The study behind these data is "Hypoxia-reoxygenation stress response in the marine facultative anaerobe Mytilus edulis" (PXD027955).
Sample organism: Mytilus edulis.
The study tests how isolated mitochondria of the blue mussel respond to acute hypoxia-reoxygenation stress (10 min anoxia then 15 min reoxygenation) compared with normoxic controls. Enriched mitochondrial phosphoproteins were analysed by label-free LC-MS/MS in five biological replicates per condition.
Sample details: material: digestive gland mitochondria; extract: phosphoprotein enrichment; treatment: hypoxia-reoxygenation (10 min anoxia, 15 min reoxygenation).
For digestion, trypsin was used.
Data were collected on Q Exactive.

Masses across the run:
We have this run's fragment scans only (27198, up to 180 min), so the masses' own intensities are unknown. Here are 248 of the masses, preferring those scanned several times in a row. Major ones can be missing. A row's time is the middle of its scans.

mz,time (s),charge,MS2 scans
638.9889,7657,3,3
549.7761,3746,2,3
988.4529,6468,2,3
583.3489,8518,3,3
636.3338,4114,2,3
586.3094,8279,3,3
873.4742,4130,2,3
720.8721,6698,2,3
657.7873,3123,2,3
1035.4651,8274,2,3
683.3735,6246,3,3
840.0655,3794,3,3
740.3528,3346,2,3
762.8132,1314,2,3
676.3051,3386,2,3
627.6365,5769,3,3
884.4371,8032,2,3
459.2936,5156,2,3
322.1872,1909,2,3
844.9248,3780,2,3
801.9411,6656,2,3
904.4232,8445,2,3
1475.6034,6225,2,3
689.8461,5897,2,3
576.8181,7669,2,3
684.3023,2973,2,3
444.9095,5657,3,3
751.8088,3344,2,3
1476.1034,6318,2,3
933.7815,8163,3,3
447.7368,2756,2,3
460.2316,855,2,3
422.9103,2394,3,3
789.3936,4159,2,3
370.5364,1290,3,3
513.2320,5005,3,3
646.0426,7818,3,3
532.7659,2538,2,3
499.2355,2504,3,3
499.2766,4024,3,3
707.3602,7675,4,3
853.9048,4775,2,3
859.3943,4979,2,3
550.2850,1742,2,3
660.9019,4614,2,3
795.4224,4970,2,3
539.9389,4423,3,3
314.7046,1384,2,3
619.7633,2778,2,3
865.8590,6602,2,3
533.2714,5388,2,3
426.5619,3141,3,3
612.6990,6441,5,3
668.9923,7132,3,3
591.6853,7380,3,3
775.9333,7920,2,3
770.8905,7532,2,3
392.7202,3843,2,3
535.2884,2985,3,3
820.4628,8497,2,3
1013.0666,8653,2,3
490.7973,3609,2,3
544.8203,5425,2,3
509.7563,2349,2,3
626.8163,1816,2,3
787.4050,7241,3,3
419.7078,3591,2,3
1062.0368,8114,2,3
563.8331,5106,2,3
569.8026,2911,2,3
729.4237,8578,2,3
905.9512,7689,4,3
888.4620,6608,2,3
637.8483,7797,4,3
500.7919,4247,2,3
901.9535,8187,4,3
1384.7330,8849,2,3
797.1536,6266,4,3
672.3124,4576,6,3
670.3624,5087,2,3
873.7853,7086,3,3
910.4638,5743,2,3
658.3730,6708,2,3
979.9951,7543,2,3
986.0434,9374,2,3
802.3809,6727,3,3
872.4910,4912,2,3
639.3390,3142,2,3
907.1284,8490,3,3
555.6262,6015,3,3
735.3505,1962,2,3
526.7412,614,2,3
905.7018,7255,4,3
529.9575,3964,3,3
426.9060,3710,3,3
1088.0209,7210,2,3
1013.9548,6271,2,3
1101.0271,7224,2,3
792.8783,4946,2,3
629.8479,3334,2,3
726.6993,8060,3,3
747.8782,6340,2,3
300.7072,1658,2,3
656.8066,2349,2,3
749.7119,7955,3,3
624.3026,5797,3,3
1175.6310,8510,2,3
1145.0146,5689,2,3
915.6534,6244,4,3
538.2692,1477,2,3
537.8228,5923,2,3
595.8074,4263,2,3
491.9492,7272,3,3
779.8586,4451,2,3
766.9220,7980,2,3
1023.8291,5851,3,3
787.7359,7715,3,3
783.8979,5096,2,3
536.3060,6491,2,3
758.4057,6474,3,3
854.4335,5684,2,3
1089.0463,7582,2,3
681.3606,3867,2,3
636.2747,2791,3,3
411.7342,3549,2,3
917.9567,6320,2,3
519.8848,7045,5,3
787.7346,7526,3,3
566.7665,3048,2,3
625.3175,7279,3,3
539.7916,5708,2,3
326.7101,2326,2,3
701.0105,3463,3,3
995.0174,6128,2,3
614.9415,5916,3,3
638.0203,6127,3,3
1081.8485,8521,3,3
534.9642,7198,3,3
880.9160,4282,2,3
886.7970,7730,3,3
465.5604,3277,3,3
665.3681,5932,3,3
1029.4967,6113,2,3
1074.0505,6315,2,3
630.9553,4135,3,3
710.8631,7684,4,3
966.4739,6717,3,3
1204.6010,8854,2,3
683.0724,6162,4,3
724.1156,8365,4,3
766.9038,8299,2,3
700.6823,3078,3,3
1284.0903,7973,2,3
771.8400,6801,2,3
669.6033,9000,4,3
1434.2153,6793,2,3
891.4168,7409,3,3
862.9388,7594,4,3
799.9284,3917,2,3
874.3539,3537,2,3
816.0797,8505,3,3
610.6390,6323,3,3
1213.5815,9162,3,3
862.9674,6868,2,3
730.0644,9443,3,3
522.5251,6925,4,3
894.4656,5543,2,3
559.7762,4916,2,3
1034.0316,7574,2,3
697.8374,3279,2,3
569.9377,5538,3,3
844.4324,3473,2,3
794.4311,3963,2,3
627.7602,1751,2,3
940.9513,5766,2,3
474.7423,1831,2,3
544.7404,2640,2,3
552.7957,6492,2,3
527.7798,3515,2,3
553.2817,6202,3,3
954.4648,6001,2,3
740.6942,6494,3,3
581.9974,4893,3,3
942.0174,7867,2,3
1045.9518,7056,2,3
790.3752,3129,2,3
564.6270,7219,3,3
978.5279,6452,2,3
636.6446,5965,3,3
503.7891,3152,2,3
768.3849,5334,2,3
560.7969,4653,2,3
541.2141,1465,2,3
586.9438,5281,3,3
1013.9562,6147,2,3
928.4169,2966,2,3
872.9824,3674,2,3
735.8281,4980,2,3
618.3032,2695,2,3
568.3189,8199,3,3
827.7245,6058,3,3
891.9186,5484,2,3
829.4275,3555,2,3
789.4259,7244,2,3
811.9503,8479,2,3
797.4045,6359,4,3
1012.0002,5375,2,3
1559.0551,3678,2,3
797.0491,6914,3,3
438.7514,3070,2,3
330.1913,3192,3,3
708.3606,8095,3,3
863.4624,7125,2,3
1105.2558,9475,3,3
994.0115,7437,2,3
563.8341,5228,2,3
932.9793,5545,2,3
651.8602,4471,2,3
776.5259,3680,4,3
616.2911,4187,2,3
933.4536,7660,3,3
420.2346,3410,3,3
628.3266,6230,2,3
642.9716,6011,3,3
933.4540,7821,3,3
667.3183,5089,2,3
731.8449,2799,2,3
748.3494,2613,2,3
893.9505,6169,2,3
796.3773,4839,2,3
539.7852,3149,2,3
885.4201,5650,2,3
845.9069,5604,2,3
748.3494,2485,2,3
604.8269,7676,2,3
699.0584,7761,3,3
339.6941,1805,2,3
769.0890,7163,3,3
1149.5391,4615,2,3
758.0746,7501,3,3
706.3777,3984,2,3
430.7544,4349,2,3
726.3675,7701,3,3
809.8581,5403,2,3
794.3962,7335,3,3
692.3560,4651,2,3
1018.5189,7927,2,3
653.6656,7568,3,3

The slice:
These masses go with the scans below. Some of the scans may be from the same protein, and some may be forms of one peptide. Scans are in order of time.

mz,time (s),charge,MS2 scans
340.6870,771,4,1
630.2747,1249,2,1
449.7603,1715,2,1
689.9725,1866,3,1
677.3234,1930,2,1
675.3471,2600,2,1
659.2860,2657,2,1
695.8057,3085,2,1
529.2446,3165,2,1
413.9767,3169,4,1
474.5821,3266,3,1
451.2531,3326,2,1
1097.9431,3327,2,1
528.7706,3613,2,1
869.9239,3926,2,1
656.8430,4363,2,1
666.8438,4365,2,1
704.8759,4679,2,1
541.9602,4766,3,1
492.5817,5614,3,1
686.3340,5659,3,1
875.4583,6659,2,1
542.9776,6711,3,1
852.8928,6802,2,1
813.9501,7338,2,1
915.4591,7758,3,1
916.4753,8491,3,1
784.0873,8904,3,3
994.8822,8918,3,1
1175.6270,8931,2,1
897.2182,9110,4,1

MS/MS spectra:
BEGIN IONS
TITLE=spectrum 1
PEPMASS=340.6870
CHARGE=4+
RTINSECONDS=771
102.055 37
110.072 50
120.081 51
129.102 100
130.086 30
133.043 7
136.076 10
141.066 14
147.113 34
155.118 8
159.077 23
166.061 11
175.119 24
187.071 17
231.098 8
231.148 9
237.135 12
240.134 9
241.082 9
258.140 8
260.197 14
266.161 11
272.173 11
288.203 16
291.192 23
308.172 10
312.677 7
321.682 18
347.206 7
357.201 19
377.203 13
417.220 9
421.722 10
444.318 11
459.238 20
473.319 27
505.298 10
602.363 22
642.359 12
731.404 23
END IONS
Assigned peaks: y1 +K = 147.113; y3 +TE = 377.203; y4 +K = 505.298; y5 +H = 642.359; y5^2 = 321.682; b3 +KFA = 347.206; y1-H2O = 129.102; y1-NH3 = 130.086; y5-H2O^2 = 312.677; imm(E) = 102.055; imm(H) = 110.072; imm(F) = 120.081
Putative IDs:
  KFAEEIHKTEK, confident, 99%

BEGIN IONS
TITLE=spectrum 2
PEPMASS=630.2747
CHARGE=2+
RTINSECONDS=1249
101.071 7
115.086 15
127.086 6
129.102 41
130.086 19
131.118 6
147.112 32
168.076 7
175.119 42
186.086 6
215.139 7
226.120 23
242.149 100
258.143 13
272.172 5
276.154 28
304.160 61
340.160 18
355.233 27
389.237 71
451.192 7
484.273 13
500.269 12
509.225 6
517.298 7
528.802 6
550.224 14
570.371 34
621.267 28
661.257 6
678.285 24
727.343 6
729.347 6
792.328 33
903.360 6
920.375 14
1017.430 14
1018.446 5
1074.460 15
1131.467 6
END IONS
Assigned peaks: y1 +R = 175.119; y2 +E = 304.160; y4 +MD = 550.224; y5 +Q = 678.285; y6 +N = 792.328; y7 +Q = 920.375; y8 +P = 1017.430; y8^2 = 509.225; y9 +G = 1074.460; y10 +G = 1131.467; b2 +QG = 186.086; b4 +GP = 340.160; y5-NH3 = 661.257; y7-NH3 = 903.360; b2-H2O = 168.076; b5-NH3 = 451.192; a1 = 101.071; prec-H2O^2 = 621.267
Putative IDs:
  QGGPQNQMDER, confident, 99%

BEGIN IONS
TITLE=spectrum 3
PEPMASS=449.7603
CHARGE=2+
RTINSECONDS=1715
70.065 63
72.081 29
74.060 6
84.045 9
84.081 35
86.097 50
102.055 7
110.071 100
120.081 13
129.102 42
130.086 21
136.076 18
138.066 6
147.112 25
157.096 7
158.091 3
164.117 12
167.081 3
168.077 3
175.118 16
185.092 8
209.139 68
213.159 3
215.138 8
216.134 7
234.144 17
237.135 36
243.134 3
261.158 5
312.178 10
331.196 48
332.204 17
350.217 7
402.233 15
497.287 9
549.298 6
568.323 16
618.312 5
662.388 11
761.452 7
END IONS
Assigned peaks: y1 +K = 147.112; y2 +S = 234.144; y3 +P = 331.196; y4 +A = 402.233; y5 +F = 549.298; y6 +I = 662.388; y7 +V = 761.452; b2 +HV = 237.135; b3 +I = 350.217; b4 +F = 497.287; b5 +A = 568.323; y1-H2O = 129.102; y1-NH3 = 130.086; y2-H2O = 216.134; b3-H2O = 332.204; a2 = 209.139; PS-CO internal = 157.096; PS-H2O internal = 167.081; PS internal = 185.092; VI internal = 213.159; IF internal = 261.158; imm(P) = 70.065; imm(V) = 72.081; imm(K-NH3) = 84.081; imm(L/I) = 86.097; imm(H) = 110.071; imm(F) = 120.081
Putative IDs:
  HVIFAPSK, confident, 99%

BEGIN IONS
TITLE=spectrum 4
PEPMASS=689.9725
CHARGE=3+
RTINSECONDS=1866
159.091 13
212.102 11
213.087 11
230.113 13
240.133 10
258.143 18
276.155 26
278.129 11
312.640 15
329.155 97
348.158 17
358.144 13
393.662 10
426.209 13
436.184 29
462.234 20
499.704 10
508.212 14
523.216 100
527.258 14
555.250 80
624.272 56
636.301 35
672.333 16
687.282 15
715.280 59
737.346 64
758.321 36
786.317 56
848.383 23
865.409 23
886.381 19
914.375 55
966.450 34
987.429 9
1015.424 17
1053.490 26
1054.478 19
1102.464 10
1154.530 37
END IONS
Assigned peaks: y2 +EK = 276.155; y3 +C[Carbamidomethyl] = 436.184; y4 +S = 523.216; y5 +I = 636.301; y6 +T = 737.346; y7 +Q = 865.409; y8 +T = 966.450; y9 +S = 1053.490; y10 +T = 1154.530; b3 +RGD = 329.155; b4 +P = 426.209; b5 +E = 555.250; b5^2 = 278.129; b6 +C[Carbamidomethyl] = 715.280; b6^2 = 358.144; b7 +A = 786.317; b7^2 = 393.662; b8 +Q = 914.375; b9 +T = 1015.424; b9^2 = 508.212; b10 +S = 1102.464; y2-H2O = 258.143; y7-NH3 = 848.383; b9-NH3^2 = 499.704; a5 = 527.258; a6 = 687.282; a7 = 758.321; a8 = 886.381; a9 = 987.429; QT-H2O internal = 212.102; DP internal = 213.087; QT internal = 230.113
Putative IDs:
  RGDPEC[Carbamidomethyl]AQTSTQTISC[Carbamidomethyl]EK, confident, 99%

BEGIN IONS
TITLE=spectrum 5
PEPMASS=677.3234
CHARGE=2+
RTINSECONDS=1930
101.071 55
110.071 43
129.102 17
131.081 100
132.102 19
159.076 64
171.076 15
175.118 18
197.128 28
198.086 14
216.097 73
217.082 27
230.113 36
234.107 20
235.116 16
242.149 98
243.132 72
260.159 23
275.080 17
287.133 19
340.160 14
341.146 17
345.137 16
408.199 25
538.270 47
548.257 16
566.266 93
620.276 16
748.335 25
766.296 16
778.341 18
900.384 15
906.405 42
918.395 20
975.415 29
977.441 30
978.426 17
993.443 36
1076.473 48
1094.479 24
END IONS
Assigned peaks: y1 +L = 132.102; y2 +Q = 260.159; b2 +SA = 159.076; b3 +G = 216.097; b4 +A = 287.133; b7 +AAH = 566.266; b9 +PD = 778.341; b10 +Q = 906.405; b11 +S = 993.443; b12 +T = 1094.479; y2-H2O = 242.149; y2-NH3 = 243.132; b3-H2O = 198.086; b5-H2O = 340.160; b7-H2O = 548.257; b11-H2O = 975.415; b12-H2O = 1076.473; a2 = 131.081; a7 = 538.270; TQ internal = 230.113; HP internal = 235.116; PDQ internal = 341.146; imm(Q) = 101.071; imm(H) = 110.071
Putative IDs:
  SAGAAAHPDQSTQL, confident, 99%

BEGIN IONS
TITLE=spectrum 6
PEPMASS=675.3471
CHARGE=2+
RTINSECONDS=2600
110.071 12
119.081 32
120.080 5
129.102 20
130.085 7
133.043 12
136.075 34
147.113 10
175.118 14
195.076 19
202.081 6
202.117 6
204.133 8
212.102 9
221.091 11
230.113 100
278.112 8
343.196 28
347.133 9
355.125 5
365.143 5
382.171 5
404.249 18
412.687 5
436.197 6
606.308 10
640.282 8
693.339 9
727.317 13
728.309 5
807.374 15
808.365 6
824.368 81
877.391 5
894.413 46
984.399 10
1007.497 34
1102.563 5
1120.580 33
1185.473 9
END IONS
Assigned peaks: y1 +K = 147.113; y4 +GTV = 404.249; y6 +SD = 606.308; y7 +S = 693.339; y8 +N = 807.374; y9 +S = 894.413; y10 +L = 1007.497; y11 +L = 1120.580; b2 +TQ = 230.113; b3 +L = 343.196; y1-H2O = 129.102; y1-NH3 = 130.085; y9-NH3 = 877.391; y11-H2O = 1102.563; b2-H2O = 212.102; a2 = 202.117; SN internal = 202.081
Putative IDs:
  TQLLSNSSDGTVK, confident, 99%

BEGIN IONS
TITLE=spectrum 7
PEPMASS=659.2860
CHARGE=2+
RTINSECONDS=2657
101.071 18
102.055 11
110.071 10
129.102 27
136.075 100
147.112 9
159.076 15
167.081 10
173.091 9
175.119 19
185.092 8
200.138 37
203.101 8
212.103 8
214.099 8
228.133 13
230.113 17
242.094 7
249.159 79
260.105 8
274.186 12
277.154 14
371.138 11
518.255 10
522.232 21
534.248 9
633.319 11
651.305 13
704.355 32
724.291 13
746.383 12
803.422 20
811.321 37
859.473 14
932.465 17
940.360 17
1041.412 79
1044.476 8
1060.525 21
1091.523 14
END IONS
Assigned peaks: y1 +R = 175.119; y4 +EMS = 522.232; y6 +SD = 724.291; y7 +S = 811.321; y8 +E = 940.360; y9 +T = 1041.412; b2 +YI = 277.154; a2 = 249.159; imm(E) = 102.055; imm(Y) = 136.075
Putative IDs:
  YITESSDEMSR, confident, 99%

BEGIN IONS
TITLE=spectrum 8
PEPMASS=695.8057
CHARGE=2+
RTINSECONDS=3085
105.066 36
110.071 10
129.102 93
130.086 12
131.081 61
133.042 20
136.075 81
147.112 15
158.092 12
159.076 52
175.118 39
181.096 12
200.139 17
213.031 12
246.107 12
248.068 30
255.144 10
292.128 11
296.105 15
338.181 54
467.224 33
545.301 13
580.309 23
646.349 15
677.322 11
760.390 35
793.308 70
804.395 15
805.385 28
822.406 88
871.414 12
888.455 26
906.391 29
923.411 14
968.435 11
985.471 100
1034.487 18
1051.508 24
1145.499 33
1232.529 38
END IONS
Assigned peaks: y1 +R = 175.118; y2 +Y = 338.181; y3 +E = 467.224; y4 +L = 580.309; y6 +QN = 822.406; y7 +Y = 985.471; y8 +C[Carbamidomethyl] = 1145.499; y9 +S = 1232.529; b2 +SA = 159.076; b3 +S = 246.107; y1-NH3 = 158.092; y5-NH3 = 677.322; y6-H2O = 804.395; y6-NH3 = 805.385; y7-NH3 = 968.435; a2 = 131.081; SC[Carbamidomethyl] internal = 248.068; YQ internal = 292.128; imm(C(cam)) = 133.042; imm(Y) = 136.075
Putative IDs:
  SASC[Carbamidomethyl]YQNLEYR, confident, 99%

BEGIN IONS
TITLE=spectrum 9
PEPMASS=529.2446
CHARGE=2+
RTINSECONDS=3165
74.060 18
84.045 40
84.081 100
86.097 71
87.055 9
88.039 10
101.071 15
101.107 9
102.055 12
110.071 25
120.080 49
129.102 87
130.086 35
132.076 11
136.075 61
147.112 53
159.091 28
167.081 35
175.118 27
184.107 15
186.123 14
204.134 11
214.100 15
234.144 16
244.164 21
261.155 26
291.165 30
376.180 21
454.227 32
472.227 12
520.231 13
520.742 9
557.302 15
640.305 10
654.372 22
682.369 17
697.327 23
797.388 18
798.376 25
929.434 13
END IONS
Assigned peaks: y1 +K = 147.112; y2 +S = 234.144; y3 +G = 291.165; y4 +Y = 454.227; y5 +W = 640.305; y6 +G = 697.327; y7 +T = 798.376; y1-H2O = 129.102; y1-NH3 = 130.086; a1 = 101.071; prec-H2O^2 = 520.231; imm(T) = 74.060; imm(Q-NH3) = 84.045; imm(K-NH3) = 84.081; imm(K) = 101.107; imm(Y) = 136.075; imm(W) = 159.091
Putative IDs:
  QMTGWYGSK, confident, 99%

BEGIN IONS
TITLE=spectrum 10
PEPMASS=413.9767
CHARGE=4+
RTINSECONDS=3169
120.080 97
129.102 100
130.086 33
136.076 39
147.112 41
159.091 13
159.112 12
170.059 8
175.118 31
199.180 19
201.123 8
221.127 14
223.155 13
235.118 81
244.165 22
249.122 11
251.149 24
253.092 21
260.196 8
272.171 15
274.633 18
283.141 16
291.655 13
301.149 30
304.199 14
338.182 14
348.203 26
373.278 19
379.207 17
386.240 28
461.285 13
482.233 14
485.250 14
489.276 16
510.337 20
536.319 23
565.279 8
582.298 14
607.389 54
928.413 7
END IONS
Assigned peaks: y1 +K = 147.112; y2 +I = 260.196; y3 +L = 373.278; y4 +H = 510.337; y5 +P = 607.389; y5^2 = 304.199; b4 = 482.233; y1-H2O = 129.102; y1-NH3 = 130.086; b5-H2O^2 = 283.141; b8-H2O = 928.413; PHL internal = 348.203; PHLI internal = 461.285; imm(F) = 120.080
Putative IDs:
  TKDHTFESVPHLIK isolated at M+1, fairly confident, 90%

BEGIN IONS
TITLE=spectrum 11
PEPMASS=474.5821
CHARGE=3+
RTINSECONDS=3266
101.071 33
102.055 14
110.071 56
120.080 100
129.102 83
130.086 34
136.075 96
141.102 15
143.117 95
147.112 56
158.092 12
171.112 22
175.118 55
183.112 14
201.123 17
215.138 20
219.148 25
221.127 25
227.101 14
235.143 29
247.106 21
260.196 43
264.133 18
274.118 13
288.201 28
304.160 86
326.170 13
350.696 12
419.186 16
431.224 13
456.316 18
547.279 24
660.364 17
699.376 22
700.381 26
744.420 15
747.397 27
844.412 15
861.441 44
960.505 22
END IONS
Assigned peaks: y1 +R = 175.118; y2 +E = 304.160; y3 +D = 419.186; y4 +K = 547.279; y5 +L = 660.364; y6 +S = 747.397; y7 +N = 861.441; y7^2 = 431.224; y8 +V = 960.505; b2 +GL = 171.112; y1-NH3 = 158.092; y7-NH3 = 844.412; a2 = 143.117; SL-H2O internal = 183.112; SL internal = 201.123; imm(Q) = 101.071; imm(E) = 102.055; imm(Y) = 136.075
Putative IDs:
  GLQYVNSLKDER, confident, 99%

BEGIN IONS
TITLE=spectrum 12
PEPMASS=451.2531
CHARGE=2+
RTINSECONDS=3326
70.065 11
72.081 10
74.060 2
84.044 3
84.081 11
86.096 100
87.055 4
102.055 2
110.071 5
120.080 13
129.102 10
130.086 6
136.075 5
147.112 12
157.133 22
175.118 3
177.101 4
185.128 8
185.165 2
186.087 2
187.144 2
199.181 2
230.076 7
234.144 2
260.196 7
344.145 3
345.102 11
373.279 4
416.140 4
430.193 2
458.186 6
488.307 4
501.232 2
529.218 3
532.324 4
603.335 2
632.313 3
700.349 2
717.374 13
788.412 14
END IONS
Assigned peaks: y1 +K = 147.112; y2 +L = 260.196; y3 +L = 373.279; y4 +D = 488.307; y5 +D = 603.335; y6 +N = 717.374; y7 +A = 788.412; b2 +LA = 185.128; b5 +NDD = 529.218; y1-H2O = 129.102; y1-NH3 = 130.086; y6-NH3 = 700.349; a2 = 157.133; a5 = 501.232; AN internal = 186.087; ND internal = 230.076; DDL internal = 344.145; NDD internal = 345.102; ANDD internal = 416.140; NDDL internal = 458.186; imm(K-NH3) = 84.081; imm(L/I) = 86.096; imm(N) = 87.055
Putative IDs:
  LANDDLLK, confident, 99%

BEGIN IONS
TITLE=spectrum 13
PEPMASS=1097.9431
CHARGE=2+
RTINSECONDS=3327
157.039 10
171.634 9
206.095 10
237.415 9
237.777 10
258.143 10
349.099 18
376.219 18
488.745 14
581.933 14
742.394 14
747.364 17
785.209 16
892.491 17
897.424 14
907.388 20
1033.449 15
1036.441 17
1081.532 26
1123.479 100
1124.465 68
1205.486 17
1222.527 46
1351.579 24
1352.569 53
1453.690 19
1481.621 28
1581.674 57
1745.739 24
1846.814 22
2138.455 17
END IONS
Assigned peaks: y3 +TQK = 376.219; y6 +NQE = 747.364; y7 +C[Carbamidomethyl] = 907.388; y8 +E = 1036.441; y9 +S = 1123.479; y10 +V = 1222.527; y11 +E = 1351.579; y13 +TE = 1581.674; b3 +MGC[Carbamidomethyl] = 349.099; y2-NH3 = 258.143; y10-NH3 = 1205.486
Putative IDs:
  MGC[Carbamidomethyl]TYTEEVSEC[Carbamidomethyl]NQETQK isolated at M+1, confident, 99%

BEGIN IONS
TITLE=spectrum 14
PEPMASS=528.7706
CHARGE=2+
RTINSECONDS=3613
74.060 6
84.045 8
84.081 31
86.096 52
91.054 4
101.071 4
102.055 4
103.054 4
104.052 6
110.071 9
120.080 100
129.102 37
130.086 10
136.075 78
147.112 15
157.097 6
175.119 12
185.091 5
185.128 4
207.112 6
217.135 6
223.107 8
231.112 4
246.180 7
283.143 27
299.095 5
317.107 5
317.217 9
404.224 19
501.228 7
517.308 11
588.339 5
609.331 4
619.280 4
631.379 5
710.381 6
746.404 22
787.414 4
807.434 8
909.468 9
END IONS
Assigned peaks: y1 +K = 147.112; y2 +V = 246.180; y3 +A = 317.217; y6 +NSL = 631.379; y7 +D = 746.404; y8 +Y = 909.468; y1-H2O = 129.102; y1-NH3 = 130.086; a2 = 283.143; LA internal = 185.128; DNS internal = 317.107; imm(K-NH3) = 84.081; imm(L/I) = 86.096; imm(F) = 120.080; imm(Y) = 136.075
Putative IDs:
  FYDNSLAVK, confident, 99%

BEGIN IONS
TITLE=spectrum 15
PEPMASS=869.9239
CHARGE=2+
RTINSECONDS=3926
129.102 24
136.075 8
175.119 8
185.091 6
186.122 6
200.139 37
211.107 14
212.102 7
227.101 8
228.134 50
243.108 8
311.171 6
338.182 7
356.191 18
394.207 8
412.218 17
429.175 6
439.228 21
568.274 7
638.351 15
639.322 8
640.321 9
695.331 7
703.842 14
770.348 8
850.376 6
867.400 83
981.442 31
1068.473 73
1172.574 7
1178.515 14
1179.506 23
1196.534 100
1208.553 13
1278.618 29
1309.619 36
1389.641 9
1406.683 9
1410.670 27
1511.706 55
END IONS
Assigned peaks: y1 +R = 175.119; y2 +Y = 338.182; y3 +T = 439.228; y4 +E = 568.274; y6 +MA = 770.348; y7 +P = 867.400; y8 +N = 981.442; y9 +S = 1068.473; y10 +Q = 1196.534; y11 +I = 1309.619; y12 +T = 1410.670; y13 +T = 1511.706; b2 +VQ = 228.134; y7-NH3 = 850.376; y10-H2O = 1178.515; y10-NH3 = 1179.506; b2-NH3 = 211.107; b3-H2O = 311.171; b4-H2O = 412.218; a2 = 200.139; NP internal = 212.102; imm(Y) = 136.075
Putative IDs:
  VQTTIQSNPMAETYR, confident, 99%

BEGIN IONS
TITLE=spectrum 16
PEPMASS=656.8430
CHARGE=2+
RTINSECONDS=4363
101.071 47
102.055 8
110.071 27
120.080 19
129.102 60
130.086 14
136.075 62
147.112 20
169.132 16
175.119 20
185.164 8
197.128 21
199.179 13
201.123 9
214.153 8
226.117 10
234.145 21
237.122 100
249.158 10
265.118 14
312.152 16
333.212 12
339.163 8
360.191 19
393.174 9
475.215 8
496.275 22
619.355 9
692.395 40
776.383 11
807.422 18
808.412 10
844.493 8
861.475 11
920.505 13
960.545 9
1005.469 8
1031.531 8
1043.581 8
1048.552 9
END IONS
Assigned peaks: y1 +K = 147.112; y2 +S = 234.145; y3 +V = 333.212; y4 +Y = 496.275; y6 +PV = 692.395; y7 +D = 807.422; y8 +I = 920.505; y9 +Q = 1048.552; b2 +TY = 265.118; b3 +Q = 393.174; y1-H2O = 129.102; y1-NH3 = 130.086; y9-NH3 = 1031.531; a2 = 237.122; PV-CO internal = 169.132; PV internal = 197.128; DPV internal = 312.152; PVY internal = 360.191; DPVY internal = 475.215; imm(Q) = 101.071; imm(Y) = 136.075
Putative IDs:
  TYQIDPVYVSK, confident, 99%

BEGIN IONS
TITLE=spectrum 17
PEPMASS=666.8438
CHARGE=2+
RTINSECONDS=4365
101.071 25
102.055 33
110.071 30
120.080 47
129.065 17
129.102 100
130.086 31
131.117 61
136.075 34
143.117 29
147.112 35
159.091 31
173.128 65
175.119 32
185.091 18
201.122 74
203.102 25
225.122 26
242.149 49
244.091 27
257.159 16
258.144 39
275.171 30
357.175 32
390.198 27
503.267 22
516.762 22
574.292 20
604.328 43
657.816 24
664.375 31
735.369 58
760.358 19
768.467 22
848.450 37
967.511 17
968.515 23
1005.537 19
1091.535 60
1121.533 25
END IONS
Assigned peaks: y1 +K = 147.112; y2 +Q = 275.171; y3 +D = 390.198; y5 +TL = 604.328; y6 +M = 735.369; y7 +I = 848.450; y9 +NE = 1091.535; b2 +LQ = 242.149; y1-H2O = 129.102; y1-NH3 = 130.086; y2-H2O = 257.159; y2-NH3 = 258.144; b2-NH3 = 225.122; NEI internal = 357.175; imm(Q) = 101.071; imm(E) = 102.055
Putative IDs:
  LQNEIMTLDQK, confident, 99%

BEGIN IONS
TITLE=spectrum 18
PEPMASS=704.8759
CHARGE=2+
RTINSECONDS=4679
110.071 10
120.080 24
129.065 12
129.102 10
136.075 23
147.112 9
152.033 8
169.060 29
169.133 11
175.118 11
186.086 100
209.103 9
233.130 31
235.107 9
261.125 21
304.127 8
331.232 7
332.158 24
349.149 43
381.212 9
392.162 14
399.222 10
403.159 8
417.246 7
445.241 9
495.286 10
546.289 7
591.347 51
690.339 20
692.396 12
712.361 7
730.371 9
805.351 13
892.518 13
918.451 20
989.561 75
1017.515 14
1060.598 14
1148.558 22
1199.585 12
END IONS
Assigned peaks: y1 +K = 147.112; y3 +AI = 331.232; y5 +PY = 591.347; y6 +T = 692.396; y9 +PSL = 989.561; y9^2 = 495.286; y10 +A = 1060.598; b2 +GQ = 186.086; b3 +Y = 349.149; y1-H2O = 129.102; b2-NH3 = 169.060; b4-NH3 = 403.159; YA internal = 235.107; YAP internal = 332.158; PSLT internal = 399.222; PYAI internal = 445.241; imm(Y) = 136.075
Putative IDs:
  GQYAPSLTPYAIK, confident, 99%

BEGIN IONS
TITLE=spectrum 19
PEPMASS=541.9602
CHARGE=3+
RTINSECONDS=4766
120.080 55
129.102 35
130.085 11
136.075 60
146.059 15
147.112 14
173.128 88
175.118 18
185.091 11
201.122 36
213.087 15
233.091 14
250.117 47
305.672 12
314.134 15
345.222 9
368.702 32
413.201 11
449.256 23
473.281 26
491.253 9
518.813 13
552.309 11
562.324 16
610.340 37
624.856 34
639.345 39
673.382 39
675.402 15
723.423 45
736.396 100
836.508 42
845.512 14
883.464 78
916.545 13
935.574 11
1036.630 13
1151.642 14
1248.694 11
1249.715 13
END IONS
Assigned peaks: y1 +R = 175.118; y3 +IG = 345.222; y4 +Q = 473.281; y5 +H = 610.340; y5^2 = 305.672; y6 +L = 723.423; y7 +I = 836.508; y8 +V = 935.574; y9 +T = 1036.630; y9^2 = 518.813; y10 +D = 1151.642; y11 +P = 1248.694; y11^2 = 624.856; y12^2 +P = 673.382; y12^3 = 449.256; a2 = 250.117; PDT internal = 314.134; PDTV internal = 413.201; imm(Y) = 136.075
Putative IDs:
  NYPPDTVILHQIGR isolated at M+1, confident, 99%

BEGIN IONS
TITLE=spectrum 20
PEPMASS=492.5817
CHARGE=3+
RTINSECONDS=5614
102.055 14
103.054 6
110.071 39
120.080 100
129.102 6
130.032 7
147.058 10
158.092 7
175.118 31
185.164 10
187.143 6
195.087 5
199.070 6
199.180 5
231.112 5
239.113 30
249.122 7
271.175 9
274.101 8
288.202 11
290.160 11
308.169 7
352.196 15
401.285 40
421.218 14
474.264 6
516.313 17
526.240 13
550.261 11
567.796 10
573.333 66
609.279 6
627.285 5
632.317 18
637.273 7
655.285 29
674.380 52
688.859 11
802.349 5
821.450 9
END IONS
Assigned peaks: y1 +R = 175.118; y2 +L = 288.202; y3 +I = 401.285; y4 +D = 516.313; y5 +G = 573.333; y6 +T = 674.380; y7 +F = 821.450; b2 +HT = 239.113; b3 +L = 352.196; b4 +C[Propionamide] = 526.240; b5 +E = 655.285; b6 +F = 802.349; y1-NH3 = 158.092; y2-NH3 = 271.175; b5-H2O = 637.273; a5 = 627.285; FT-H2O internal = 231.112; FT internal = 249.122; TGD internal = 274.101; imm(E) = 102.055; imm(H) = 110.071; imm(F) = 120.080
Putative IDs:
  HTLC[Propionamide]EFTGDILR, fairly confident, 90%

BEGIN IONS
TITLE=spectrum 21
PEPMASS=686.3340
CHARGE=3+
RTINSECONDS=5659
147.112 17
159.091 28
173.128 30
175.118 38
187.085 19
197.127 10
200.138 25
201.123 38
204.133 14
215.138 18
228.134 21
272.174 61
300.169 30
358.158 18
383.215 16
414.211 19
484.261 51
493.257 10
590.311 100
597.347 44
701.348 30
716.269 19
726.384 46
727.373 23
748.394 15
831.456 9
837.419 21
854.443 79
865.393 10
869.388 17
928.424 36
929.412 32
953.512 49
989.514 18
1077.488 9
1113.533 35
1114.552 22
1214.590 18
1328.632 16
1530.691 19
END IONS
Assigned peaks: y1 +R = 175.118; y3 +AH = 383.215; y4 +T = 484.261; y5 +I = 597.347; y6 +E = 726.384; y7 +Q = 854.443; y8 +V = 953.512; y9 +C[Carbamidomethyl] = 1113.533; y10 +T = 1214.590; y11 +N = 1328.632; y13 +DS = 1530.691; b2 +LW = 300.169; b3 +N = 414.211; y7-NH3 = 837.419; a2 = 272.174; IT-H2O internal = 197.127; NL-CO internal = 200.138; IT internal = 215.138; NL internal = 228.134; imm(W) = 159.091
Putative IDs:
  LWNLDSNTC[Carbamidomethyl]VQEITAHR, confident, 99%

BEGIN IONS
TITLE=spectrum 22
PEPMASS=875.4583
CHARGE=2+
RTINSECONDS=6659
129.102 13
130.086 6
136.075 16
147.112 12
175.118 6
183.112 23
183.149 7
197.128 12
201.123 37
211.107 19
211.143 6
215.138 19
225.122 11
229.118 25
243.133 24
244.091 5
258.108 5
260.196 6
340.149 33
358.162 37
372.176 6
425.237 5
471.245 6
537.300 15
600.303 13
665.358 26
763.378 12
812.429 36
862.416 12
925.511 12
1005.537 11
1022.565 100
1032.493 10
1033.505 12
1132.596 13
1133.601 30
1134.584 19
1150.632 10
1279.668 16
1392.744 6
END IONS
Assigned peaks: y1 +K = 147.112; y2 +I = 260.196; y4 +NY = 537.300; y6 +GA = 665.358; y7 +F = 812.429; y8 +I = 925.511; y9 +P = 1022.565; y10 +Q = 1150.632; y11 +E = 1279.668; y12 +L = 1392.744; b2 +EV = 229.118; b3 +E = 358.162; b4 +L = 471.245; y1-H2O = 129.102; y1-NH3 = 130.086; y9-NH3 = 1005.537; y10-NH3 = 1133.601; b2-H2O = 211.107; b3-H2O = 340.149; a2 = 201.123; PI-CO internal = 183.149; PI internal = 211.143; EL-CO internal = 215.138; EL-H2O internal = 225.122; EL internal = 243.133; EQ internal = 258.108; ELE internal = 372.176; imm(Y) = 136.075
Putative IDs:
  EVELEQPIFGANYIK, confident, 99%

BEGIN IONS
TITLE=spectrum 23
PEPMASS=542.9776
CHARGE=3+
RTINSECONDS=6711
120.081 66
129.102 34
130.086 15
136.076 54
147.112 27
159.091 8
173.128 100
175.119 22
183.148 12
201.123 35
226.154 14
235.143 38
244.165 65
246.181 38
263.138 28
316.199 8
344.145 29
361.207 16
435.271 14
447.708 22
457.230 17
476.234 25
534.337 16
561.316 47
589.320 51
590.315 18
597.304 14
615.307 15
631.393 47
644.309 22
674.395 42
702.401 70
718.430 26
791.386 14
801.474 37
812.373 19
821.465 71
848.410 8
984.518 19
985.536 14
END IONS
Assigned peaks: y1 +K = 147.112; y2 +V = 246.181; y3 +D = 361.207; y4 +D = 476.234; y5 +L = 589.320; y6 +I = 702.401; y7 +V = 801.474; b2 +TV = 201.123; b7 = 615.307; y1-H2O = 129.102; y1-NH3 = 130.086; b7-H2O = 597.304; a2 = 173.128; LDD internal = 344.145; ILDD internal = 457.230
Putative IDs:
  TVSGVNGPLVILDDVK isolated at M+1, confident, 99%

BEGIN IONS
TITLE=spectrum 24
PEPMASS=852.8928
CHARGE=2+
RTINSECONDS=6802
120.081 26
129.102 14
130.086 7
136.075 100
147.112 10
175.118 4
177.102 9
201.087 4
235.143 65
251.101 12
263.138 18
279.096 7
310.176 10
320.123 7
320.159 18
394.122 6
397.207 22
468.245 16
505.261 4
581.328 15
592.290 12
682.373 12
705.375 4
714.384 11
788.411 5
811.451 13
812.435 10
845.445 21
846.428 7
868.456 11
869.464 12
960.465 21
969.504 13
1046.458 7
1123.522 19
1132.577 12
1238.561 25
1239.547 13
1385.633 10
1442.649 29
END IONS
Assigned peaks: y1 +K = 147.112; y2 +Y = 310.176; y3 +S = 397.207; y4 +A = 468.245; y5 +L = 581.328; y6 +T = 682.373; y7 +Y = 845.445; y8 +D = 960.465; y9 +Y = 1123.522; y10 +D = 1238.561; y11 +F = 1385.633; y12 +G = 1442.649; b2 +VY = 263.138; b3 +G = 320.159; y1-H2O = 129.102; y1-NH3 = 130.086; a2 = 235.143; SY internal = 251.101; DY internal = 279.096; GFD internal = 320.123; DYD internal = 394.122; imm(F) = 120.081; imm(Y) = 136.075
Putative IDs:
  VYGFDYDYTLASYK, confident, 99%

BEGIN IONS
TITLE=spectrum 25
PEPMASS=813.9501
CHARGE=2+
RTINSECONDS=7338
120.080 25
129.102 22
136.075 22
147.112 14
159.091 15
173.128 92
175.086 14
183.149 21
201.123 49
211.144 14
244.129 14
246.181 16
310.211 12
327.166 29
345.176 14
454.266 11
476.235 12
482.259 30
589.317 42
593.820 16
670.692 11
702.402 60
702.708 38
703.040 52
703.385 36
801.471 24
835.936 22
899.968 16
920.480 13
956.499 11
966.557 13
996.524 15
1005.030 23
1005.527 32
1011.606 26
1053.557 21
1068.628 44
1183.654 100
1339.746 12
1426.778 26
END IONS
Assigned peaks: y1 +K = 147.112; y2 +V = 246.181; y4 +DD = 476.235; y5 +L = 589.317; y6 +I = 702.402; y7 +V = 801.471; y9 +PL = 1011.606; y10 +G = 1068.628; y11 +N[Deamidated] = 1183.654; y13 +GV = 1339.746; y14 +S = 1426.778; b2 +TV = 201.123; b4 +SG = 345.176; y1-H2O = 129.102; b4-H2O = 327.166; a2 = 173.128; PL-CO internal = 183.149; PL internal = 211.144; VSG internal = 244.129; PLV internal = 310.211
Putative IDs:
  TVSGVN[Deamidated]GPLVILDDVK, confident, 99%

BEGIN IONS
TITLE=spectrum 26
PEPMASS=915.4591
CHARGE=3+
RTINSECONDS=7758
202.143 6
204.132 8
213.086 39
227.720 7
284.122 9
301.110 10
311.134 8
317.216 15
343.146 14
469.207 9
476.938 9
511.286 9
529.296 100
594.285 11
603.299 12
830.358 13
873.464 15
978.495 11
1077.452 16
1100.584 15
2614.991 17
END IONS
Assigned peaks: y2 +GK = 204.132; y3 +I = 317.216; y5 +PD = 529.296; y9 = 873.464; y11 +IN = 1100.584; b10 = 1077.452; y5-H2O = 511.286; b3-H2O = 284.122; b5-H2O = 469.207; b8-H2O = 830.358; PD internal = 213.086; GQD internal = 301.110
Putative IDs:
  EATGQDFVDNPDAALVINSTGVPDIGK isolated at M+1, tentative, 60%

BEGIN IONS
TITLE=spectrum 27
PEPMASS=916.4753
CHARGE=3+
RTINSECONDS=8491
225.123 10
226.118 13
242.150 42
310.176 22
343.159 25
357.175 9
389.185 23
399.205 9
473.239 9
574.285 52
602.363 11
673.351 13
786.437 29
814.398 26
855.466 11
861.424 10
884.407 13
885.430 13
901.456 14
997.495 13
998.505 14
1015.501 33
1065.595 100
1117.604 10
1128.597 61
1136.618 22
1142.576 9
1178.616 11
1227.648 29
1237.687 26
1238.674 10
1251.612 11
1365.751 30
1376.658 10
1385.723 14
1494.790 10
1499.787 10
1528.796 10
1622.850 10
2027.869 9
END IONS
Assigned peaks: y2 +YK = 310.176; y3 +Y = 473.239; y4 +T = 574.285; y5 +V = 673.351; y6 +I = 786.437; y7 +D = 901.456; y8 +N = 1015.501; y9 +L = 1128.597; y10 +V = 1227.648; y12 +SA = 1385.723; y13 +N = 1499.787; b2 +LQ = 242.150; b3 +M[Oxidation] = 389.185; y8-H2O = 997.495; b2-NH3 = 225.123; LND internal = 343.159; LEN internal = 357.175; y8-H2O 13C = 998.505
Putative IDs:
  LQM[Oxidation]LENIFDKNSAVLNDIVTYYK, leaning, 75%

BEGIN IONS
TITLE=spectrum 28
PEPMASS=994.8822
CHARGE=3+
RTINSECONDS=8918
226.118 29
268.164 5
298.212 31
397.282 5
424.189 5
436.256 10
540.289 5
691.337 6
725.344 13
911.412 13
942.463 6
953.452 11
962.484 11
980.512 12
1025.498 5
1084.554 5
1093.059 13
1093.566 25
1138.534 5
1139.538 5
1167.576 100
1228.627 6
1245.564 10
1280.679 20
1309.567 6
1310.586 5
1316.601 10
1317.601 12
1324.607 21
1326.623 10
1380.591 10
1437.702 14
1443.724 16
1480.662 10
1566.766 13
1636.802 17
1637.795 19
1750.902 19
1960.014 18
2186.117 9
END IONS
Assigned peaks: y6 = 725.344; y8 +AD = 911.412; y10 +NL = 1138.534; y11 +W = 1324.607; y12 +I = 1437.702; y14 +AQ = 1636.802; y17 +PIL = 1960.014; y17^2 = 980.512; y19^2 +PQ = 1093.059; y22^2 +TGL = 1228.627; b3 +ALL = 298.212; b4 +V = 397.282; y19-NH3^2 = 1084.554; GLP internal = 268.164; LPQP internal = 436.256; y19^2 13C = 1093.566; y10 13C = 1139.538; y14 13C = 1637.795
Putative IDs:
  ALLVQTGLPQPILAQIWNLADYDKDGK isolated at M+2, fairly confident, 90%

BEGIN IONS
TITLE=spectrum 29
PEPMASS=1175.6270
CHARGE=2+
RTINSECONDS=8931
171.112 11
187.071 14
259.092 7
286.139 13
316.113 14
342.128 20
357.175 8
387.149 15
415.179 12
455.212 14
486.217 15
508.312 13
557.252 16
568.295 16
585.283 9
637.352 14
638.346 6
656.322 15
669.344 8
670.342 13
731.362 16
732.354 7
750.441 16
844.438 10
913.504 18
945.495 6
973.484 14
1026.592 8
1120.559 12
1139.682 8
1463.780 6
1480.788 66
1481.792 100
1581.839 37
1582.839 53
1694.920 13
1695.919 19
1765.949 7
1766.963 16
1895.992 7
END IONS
Assigned peaks: y4 = 508.312; y5 +E = 637.352; y6 +L = 750.441; y7 +Y = 913.504; y8 +L = 1026.592; y9 +L = 1139.682; y12 +PED = 1480.788; y13 +T = 1581.839; y14 +L = 1694.920; y15 +A = 1765.949; b2 +AV = 171.112; b6 = 585.283; b7 +A = 656.322; y12-NH3 = 1463.780; VGE internal = 286.139; GEE internal = 316.113; PED internal = 342.128; GEEA internal = 387.149; VGEE internal = 415.179; PEDL internal = 455.212; PEDLL internal = 568.295; PEDLLY internal = 731.362; y12 13C = 1481.792; y13 13C = 1582.839; y14 13C = 1695.919
Putative IDs:
  AVVGEEALTPEDLLYLEFLTK, confident, 99%

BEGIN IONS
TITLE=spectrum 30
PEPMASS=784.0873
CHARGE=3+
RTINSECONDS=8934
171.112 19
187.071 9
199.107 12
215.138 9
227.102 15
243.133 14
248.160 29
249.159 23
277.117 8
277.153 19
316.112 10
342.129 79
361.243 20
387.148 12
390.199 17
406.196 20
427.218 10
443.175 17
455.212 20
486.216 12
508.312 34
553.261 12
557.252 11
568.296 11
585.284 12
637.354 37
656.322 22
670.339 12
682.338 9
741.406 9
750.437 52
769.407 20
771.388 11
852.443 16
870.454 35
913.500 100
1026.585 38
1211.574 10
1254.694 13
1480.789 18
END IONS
Same neutral mass as scan 29, in a different charge state and at about the same time. Shared peaks include that scan's b6, b7, y4, y5, y6, y7, y8 and y12.
Assigned peaks: y2 +TK = 248.160; y3 +L = 361.243; y4 +F = 508.312; y5 +E = 637.354; y6 +L = 750.437; y7 +Y = 913.500; y8 +L = 1026.585; y10 +DL = 1254.694; y12 +PE = 1480.789; b2 +AV = 171.112; b6 = 585.284; b7 +A = 656.322; b8 +L = 769.407; b9 +T = 870.454; b12 +PED = 1211.574; b9-H2O = 852.443; GE internal = 187.071; TP internal = 199.107; LT internal = 215.138; PE internal = 227.102; LE internal = 243.133; LY-CO internal = 249.159; EF internal = 277.117; LY internal = 277.153; GEE internal = 316.112; PED internal = 342.129; GEEA internal = 387.148; LEF internal = 390.199; YLE internal = 406.196; TPED internal = 443.175; PEDL internal = 455.212; YLEF internal = 553.261; PEDLL internal = 568.296
Putative IDs:
  AVVGEEALTPEDLLYLEFLTK, confident, 99%

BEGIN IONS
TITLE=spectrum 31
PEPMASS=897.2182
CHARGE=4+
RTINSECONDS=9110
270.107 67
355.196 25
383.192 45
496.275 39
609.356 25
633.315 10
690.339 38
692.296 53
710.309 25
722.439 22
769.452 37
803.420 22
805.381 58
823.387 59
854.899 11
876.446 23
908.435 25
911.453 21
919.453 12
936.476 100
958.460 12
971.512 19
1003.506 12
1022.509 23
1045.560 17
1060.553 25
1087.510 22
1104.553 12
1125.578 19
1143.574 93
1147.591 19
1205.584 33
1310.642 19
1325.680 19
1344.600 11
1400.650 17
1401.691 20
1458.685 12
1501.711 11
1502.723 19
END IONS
Assigned peaks: y6 = 633.315; y7 +G = 690.339; y8 +L = 803.420; y11 +PGW = 1143.574; y15 = 1501.711; y18^2 +ADQ = 908.435; y26^2 = 1325.680; b6 = 710.309; b7 +L = 823.387; b8 +I = 936.476; b11 +PGD = 1205.584; y11-H2O = 1125.578; b6-H2O = 692.296; b7-H2O = 805.381; b8-NH3 = 919.453; PGD internal = 270.107; IPGD internal = 383.192; PGDII internal = 496.275; PGDIIL internal = 609.356; y15 13C = 1502.723
Putative IDs:
  NHDELTLIPGDIILLLADQTGAEPGWLGGEKDGK, fairly confident, 90%

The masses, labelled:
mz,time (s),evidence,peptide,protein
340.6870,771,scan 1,KFAEEIHKTEK,RDH12 (A0A8S3RUL3)
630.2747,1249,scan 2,QGGPQNQMDER,"Insulin-like growth factor 2 mRNA-binding protein 1,Insulin-like growth factor 2 mRNA-binding protein 2 (A0A8S3U0E0)"
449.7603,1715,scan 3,HVIFAPSK,Glutamate carboxypeptidase 2 (A0A8S3QRK2)
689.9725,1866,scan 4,RGDPEC[Carbamidomethyl]AQTSTQTISC[Carbamidomethyl]EK,PTN (A0A8S3VQP2)
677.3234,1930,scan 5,SAGAAAHPDQSTQL,Vacuolar proton pump subunit B (A0A8S3QEM3)
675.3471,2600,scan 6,TQLLSNSSDGTVK,STRN1_3_4 (A0A8S3VCC2)
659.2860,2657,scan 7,YITESSDEMSR,CNTNAP2 (A0A8S3TT67)
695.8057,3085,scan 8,SASC[Carbamidomethyl]YQNLEYR,CNTNAP2 (A0A8S3TT67)
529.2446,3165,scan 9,QMTGWYGSK,"5'-nucleotidase domain-containing protein 3,5'-nucleotidase domain-containing protein 2 (A0A8S3TFP5)"
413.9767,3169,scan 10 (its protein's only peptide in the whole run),TKDHTFESVPHLIK isolated at M+1,"SHC-transforming protein 3,SHC-transforming protein 2,SHC-transforming protein 1,SHC-transforming protein 4 (A0A8S3VJ02) (rests on one peptide)"
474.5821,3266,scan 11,GLQYVNSLKDER,Actin-modulator (A0A8S3QUF2)
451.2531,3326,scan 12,LANDDLLK,Glutamate carboxypeptidase 2 (A0A8S3QRK2)
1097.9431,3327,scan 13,MGC[Carbamidomethyl]TYTEEVSEC[Carbamidomethyl]NQETQK isolated at M+1,PTN (A0A8S3VQP2)
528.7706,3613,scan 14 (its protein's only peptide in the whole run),FYDNSLAVK,Transmembrane protein 117 (A0A8S3S1S1) (rests on one peptide)
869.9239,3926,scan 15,VQTTIQSNPMAETYR,ITSN (A0A8S3VCP9)
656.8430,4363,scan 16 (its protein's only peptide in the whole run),TYQIDPVYVSK,B box-type domain-containing protein (A0A8S3QEL4) (rests on one peptide)
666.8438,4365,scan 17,LQNEIMTLDQK,ITSN (A0A8S3VCP9)
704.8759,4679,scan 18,GQYAPSLTPYAIK,Reverse transcriptase domain-containing protein (A0A8S3QXJ2)
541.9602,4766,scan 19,NYPPDTVILHQIGR isolated at M+1,Reverse transcriptase domain-containing protein (A0A8S3QXJ2)
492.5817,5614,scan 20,HTLC[Propionamide]EFTGDILR,Vacuolar proton pump subunit B (A0A8S3QEM3)
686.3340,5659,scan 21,LWNLDSNTC[Carbamidomethyl]VQEITAHR,STRN1_3_4 (A0A8S3VCC2)
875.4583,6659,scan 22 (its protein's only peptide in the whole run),EVELEQPIFGANYIK,WBP2 (A0A8S3U5Z3) (rests on one peptide)
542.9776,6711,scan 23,TVSGVNGPLVILDDVK isolated at M+1,Vacuolar proton pump subunit B (A0A8S3QEM3)
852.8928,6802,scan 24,VYGFDYDYTLASYK,"5'-nucleotidase domain-containing protein 3,5'-nucleotidase domain-containing protein 2 (A0A8S3TFP5)"
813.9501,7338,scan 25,TVSGVN[Deamidated]GPLVILDDVK,Vacuolar proton pump subunit B (A0A8S3QEM3)
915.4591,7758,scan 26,EATGQDFVDNPDAALVINSTGVPDIGK isolated at M+1 (uncertain),"CNTNAP2 (A0A8S3TT67), if the peptide is right"
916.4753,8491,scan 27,LQM[Oxidation]LENIFDKNSAVLNDIVTYYK (uncertain),-
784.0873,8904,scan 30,AVVGEEALTPEDLLYLEFLTK,Vacuolar proton pump subunit B (A0A8S3QEM3)
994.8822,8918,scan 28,ALLVQTGLPQPILAQIWNLADYDKDGK isolated at M+2,ITSN (A0A8S3VCP9)
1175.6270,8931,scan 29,AVVGEEALTPEDLLYLEFLTK,Vacuolar proton pump subunit B (A0A8S3QEM3)
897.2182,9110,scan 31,NHDELTLIPGDIILLLADQTGAEPGWLGGEKDGK,ITSN (A0A8S3VCP9)

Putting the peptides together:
- Scans 3 and 12: 2 peptides of Glutamate carboxypeptidase 2 (MEDL_12148, A0A8S3QRK2). These scans cover residues 635-642 and 734-741 of its 795 residues.
- Scans 4 and 13: 2 peptides of PTN (MEDL_67929, A0A8S3VQP2). These scans cover residues 138-155 and 193-210 of its 279 residues.
- Scans 5, 20, 23, 25, 29 and 30: 4 peptides of Vacuolar proton pump subunit B (MEDL_8795, A0A8S3QEM3). These scans cover residues 35-50, 95-106, 424-444 and 498-511 of its 511 residues.
- Scans 6 and 21: 2 peptides of STRN1_3_4 (MEDL_62921, A0A8S3VCC2). These scans cover residues 595-607 and 745-761 of its 793 residues.
- Scans 7 and 8: 2 peptides of CNTNAP2 (MEDL_49520, A0A8S3TT67). These scans cover residues 689-699 and 919-929 of its 1314 residues. Scan 26 may belong here too.
- Scans 9 and 24: 2 peptides of 5'-nucleotidase domain-containing protein 3,5'-nucleotidase domain-containing protein 2 (MEDL_45069, A0A8S3TFP5). These scans cover residues 83-96 and 357-365 of its 515 residues.
- Scans 15, 17, 28 and 31: 4 peptides of ITSN (MEDL_66664, A0A8S3VCP9). These scans cover residues 218-244, 515-525, 540-554 and 742-775 of its 1680 residues.
- Scans 18 and 19: 2 peptides of Reverse transcriptase domain-containing protein (MEDL_15001, A0A8S3QXJ2). These scans cover residues 611-637 of its 855 residues.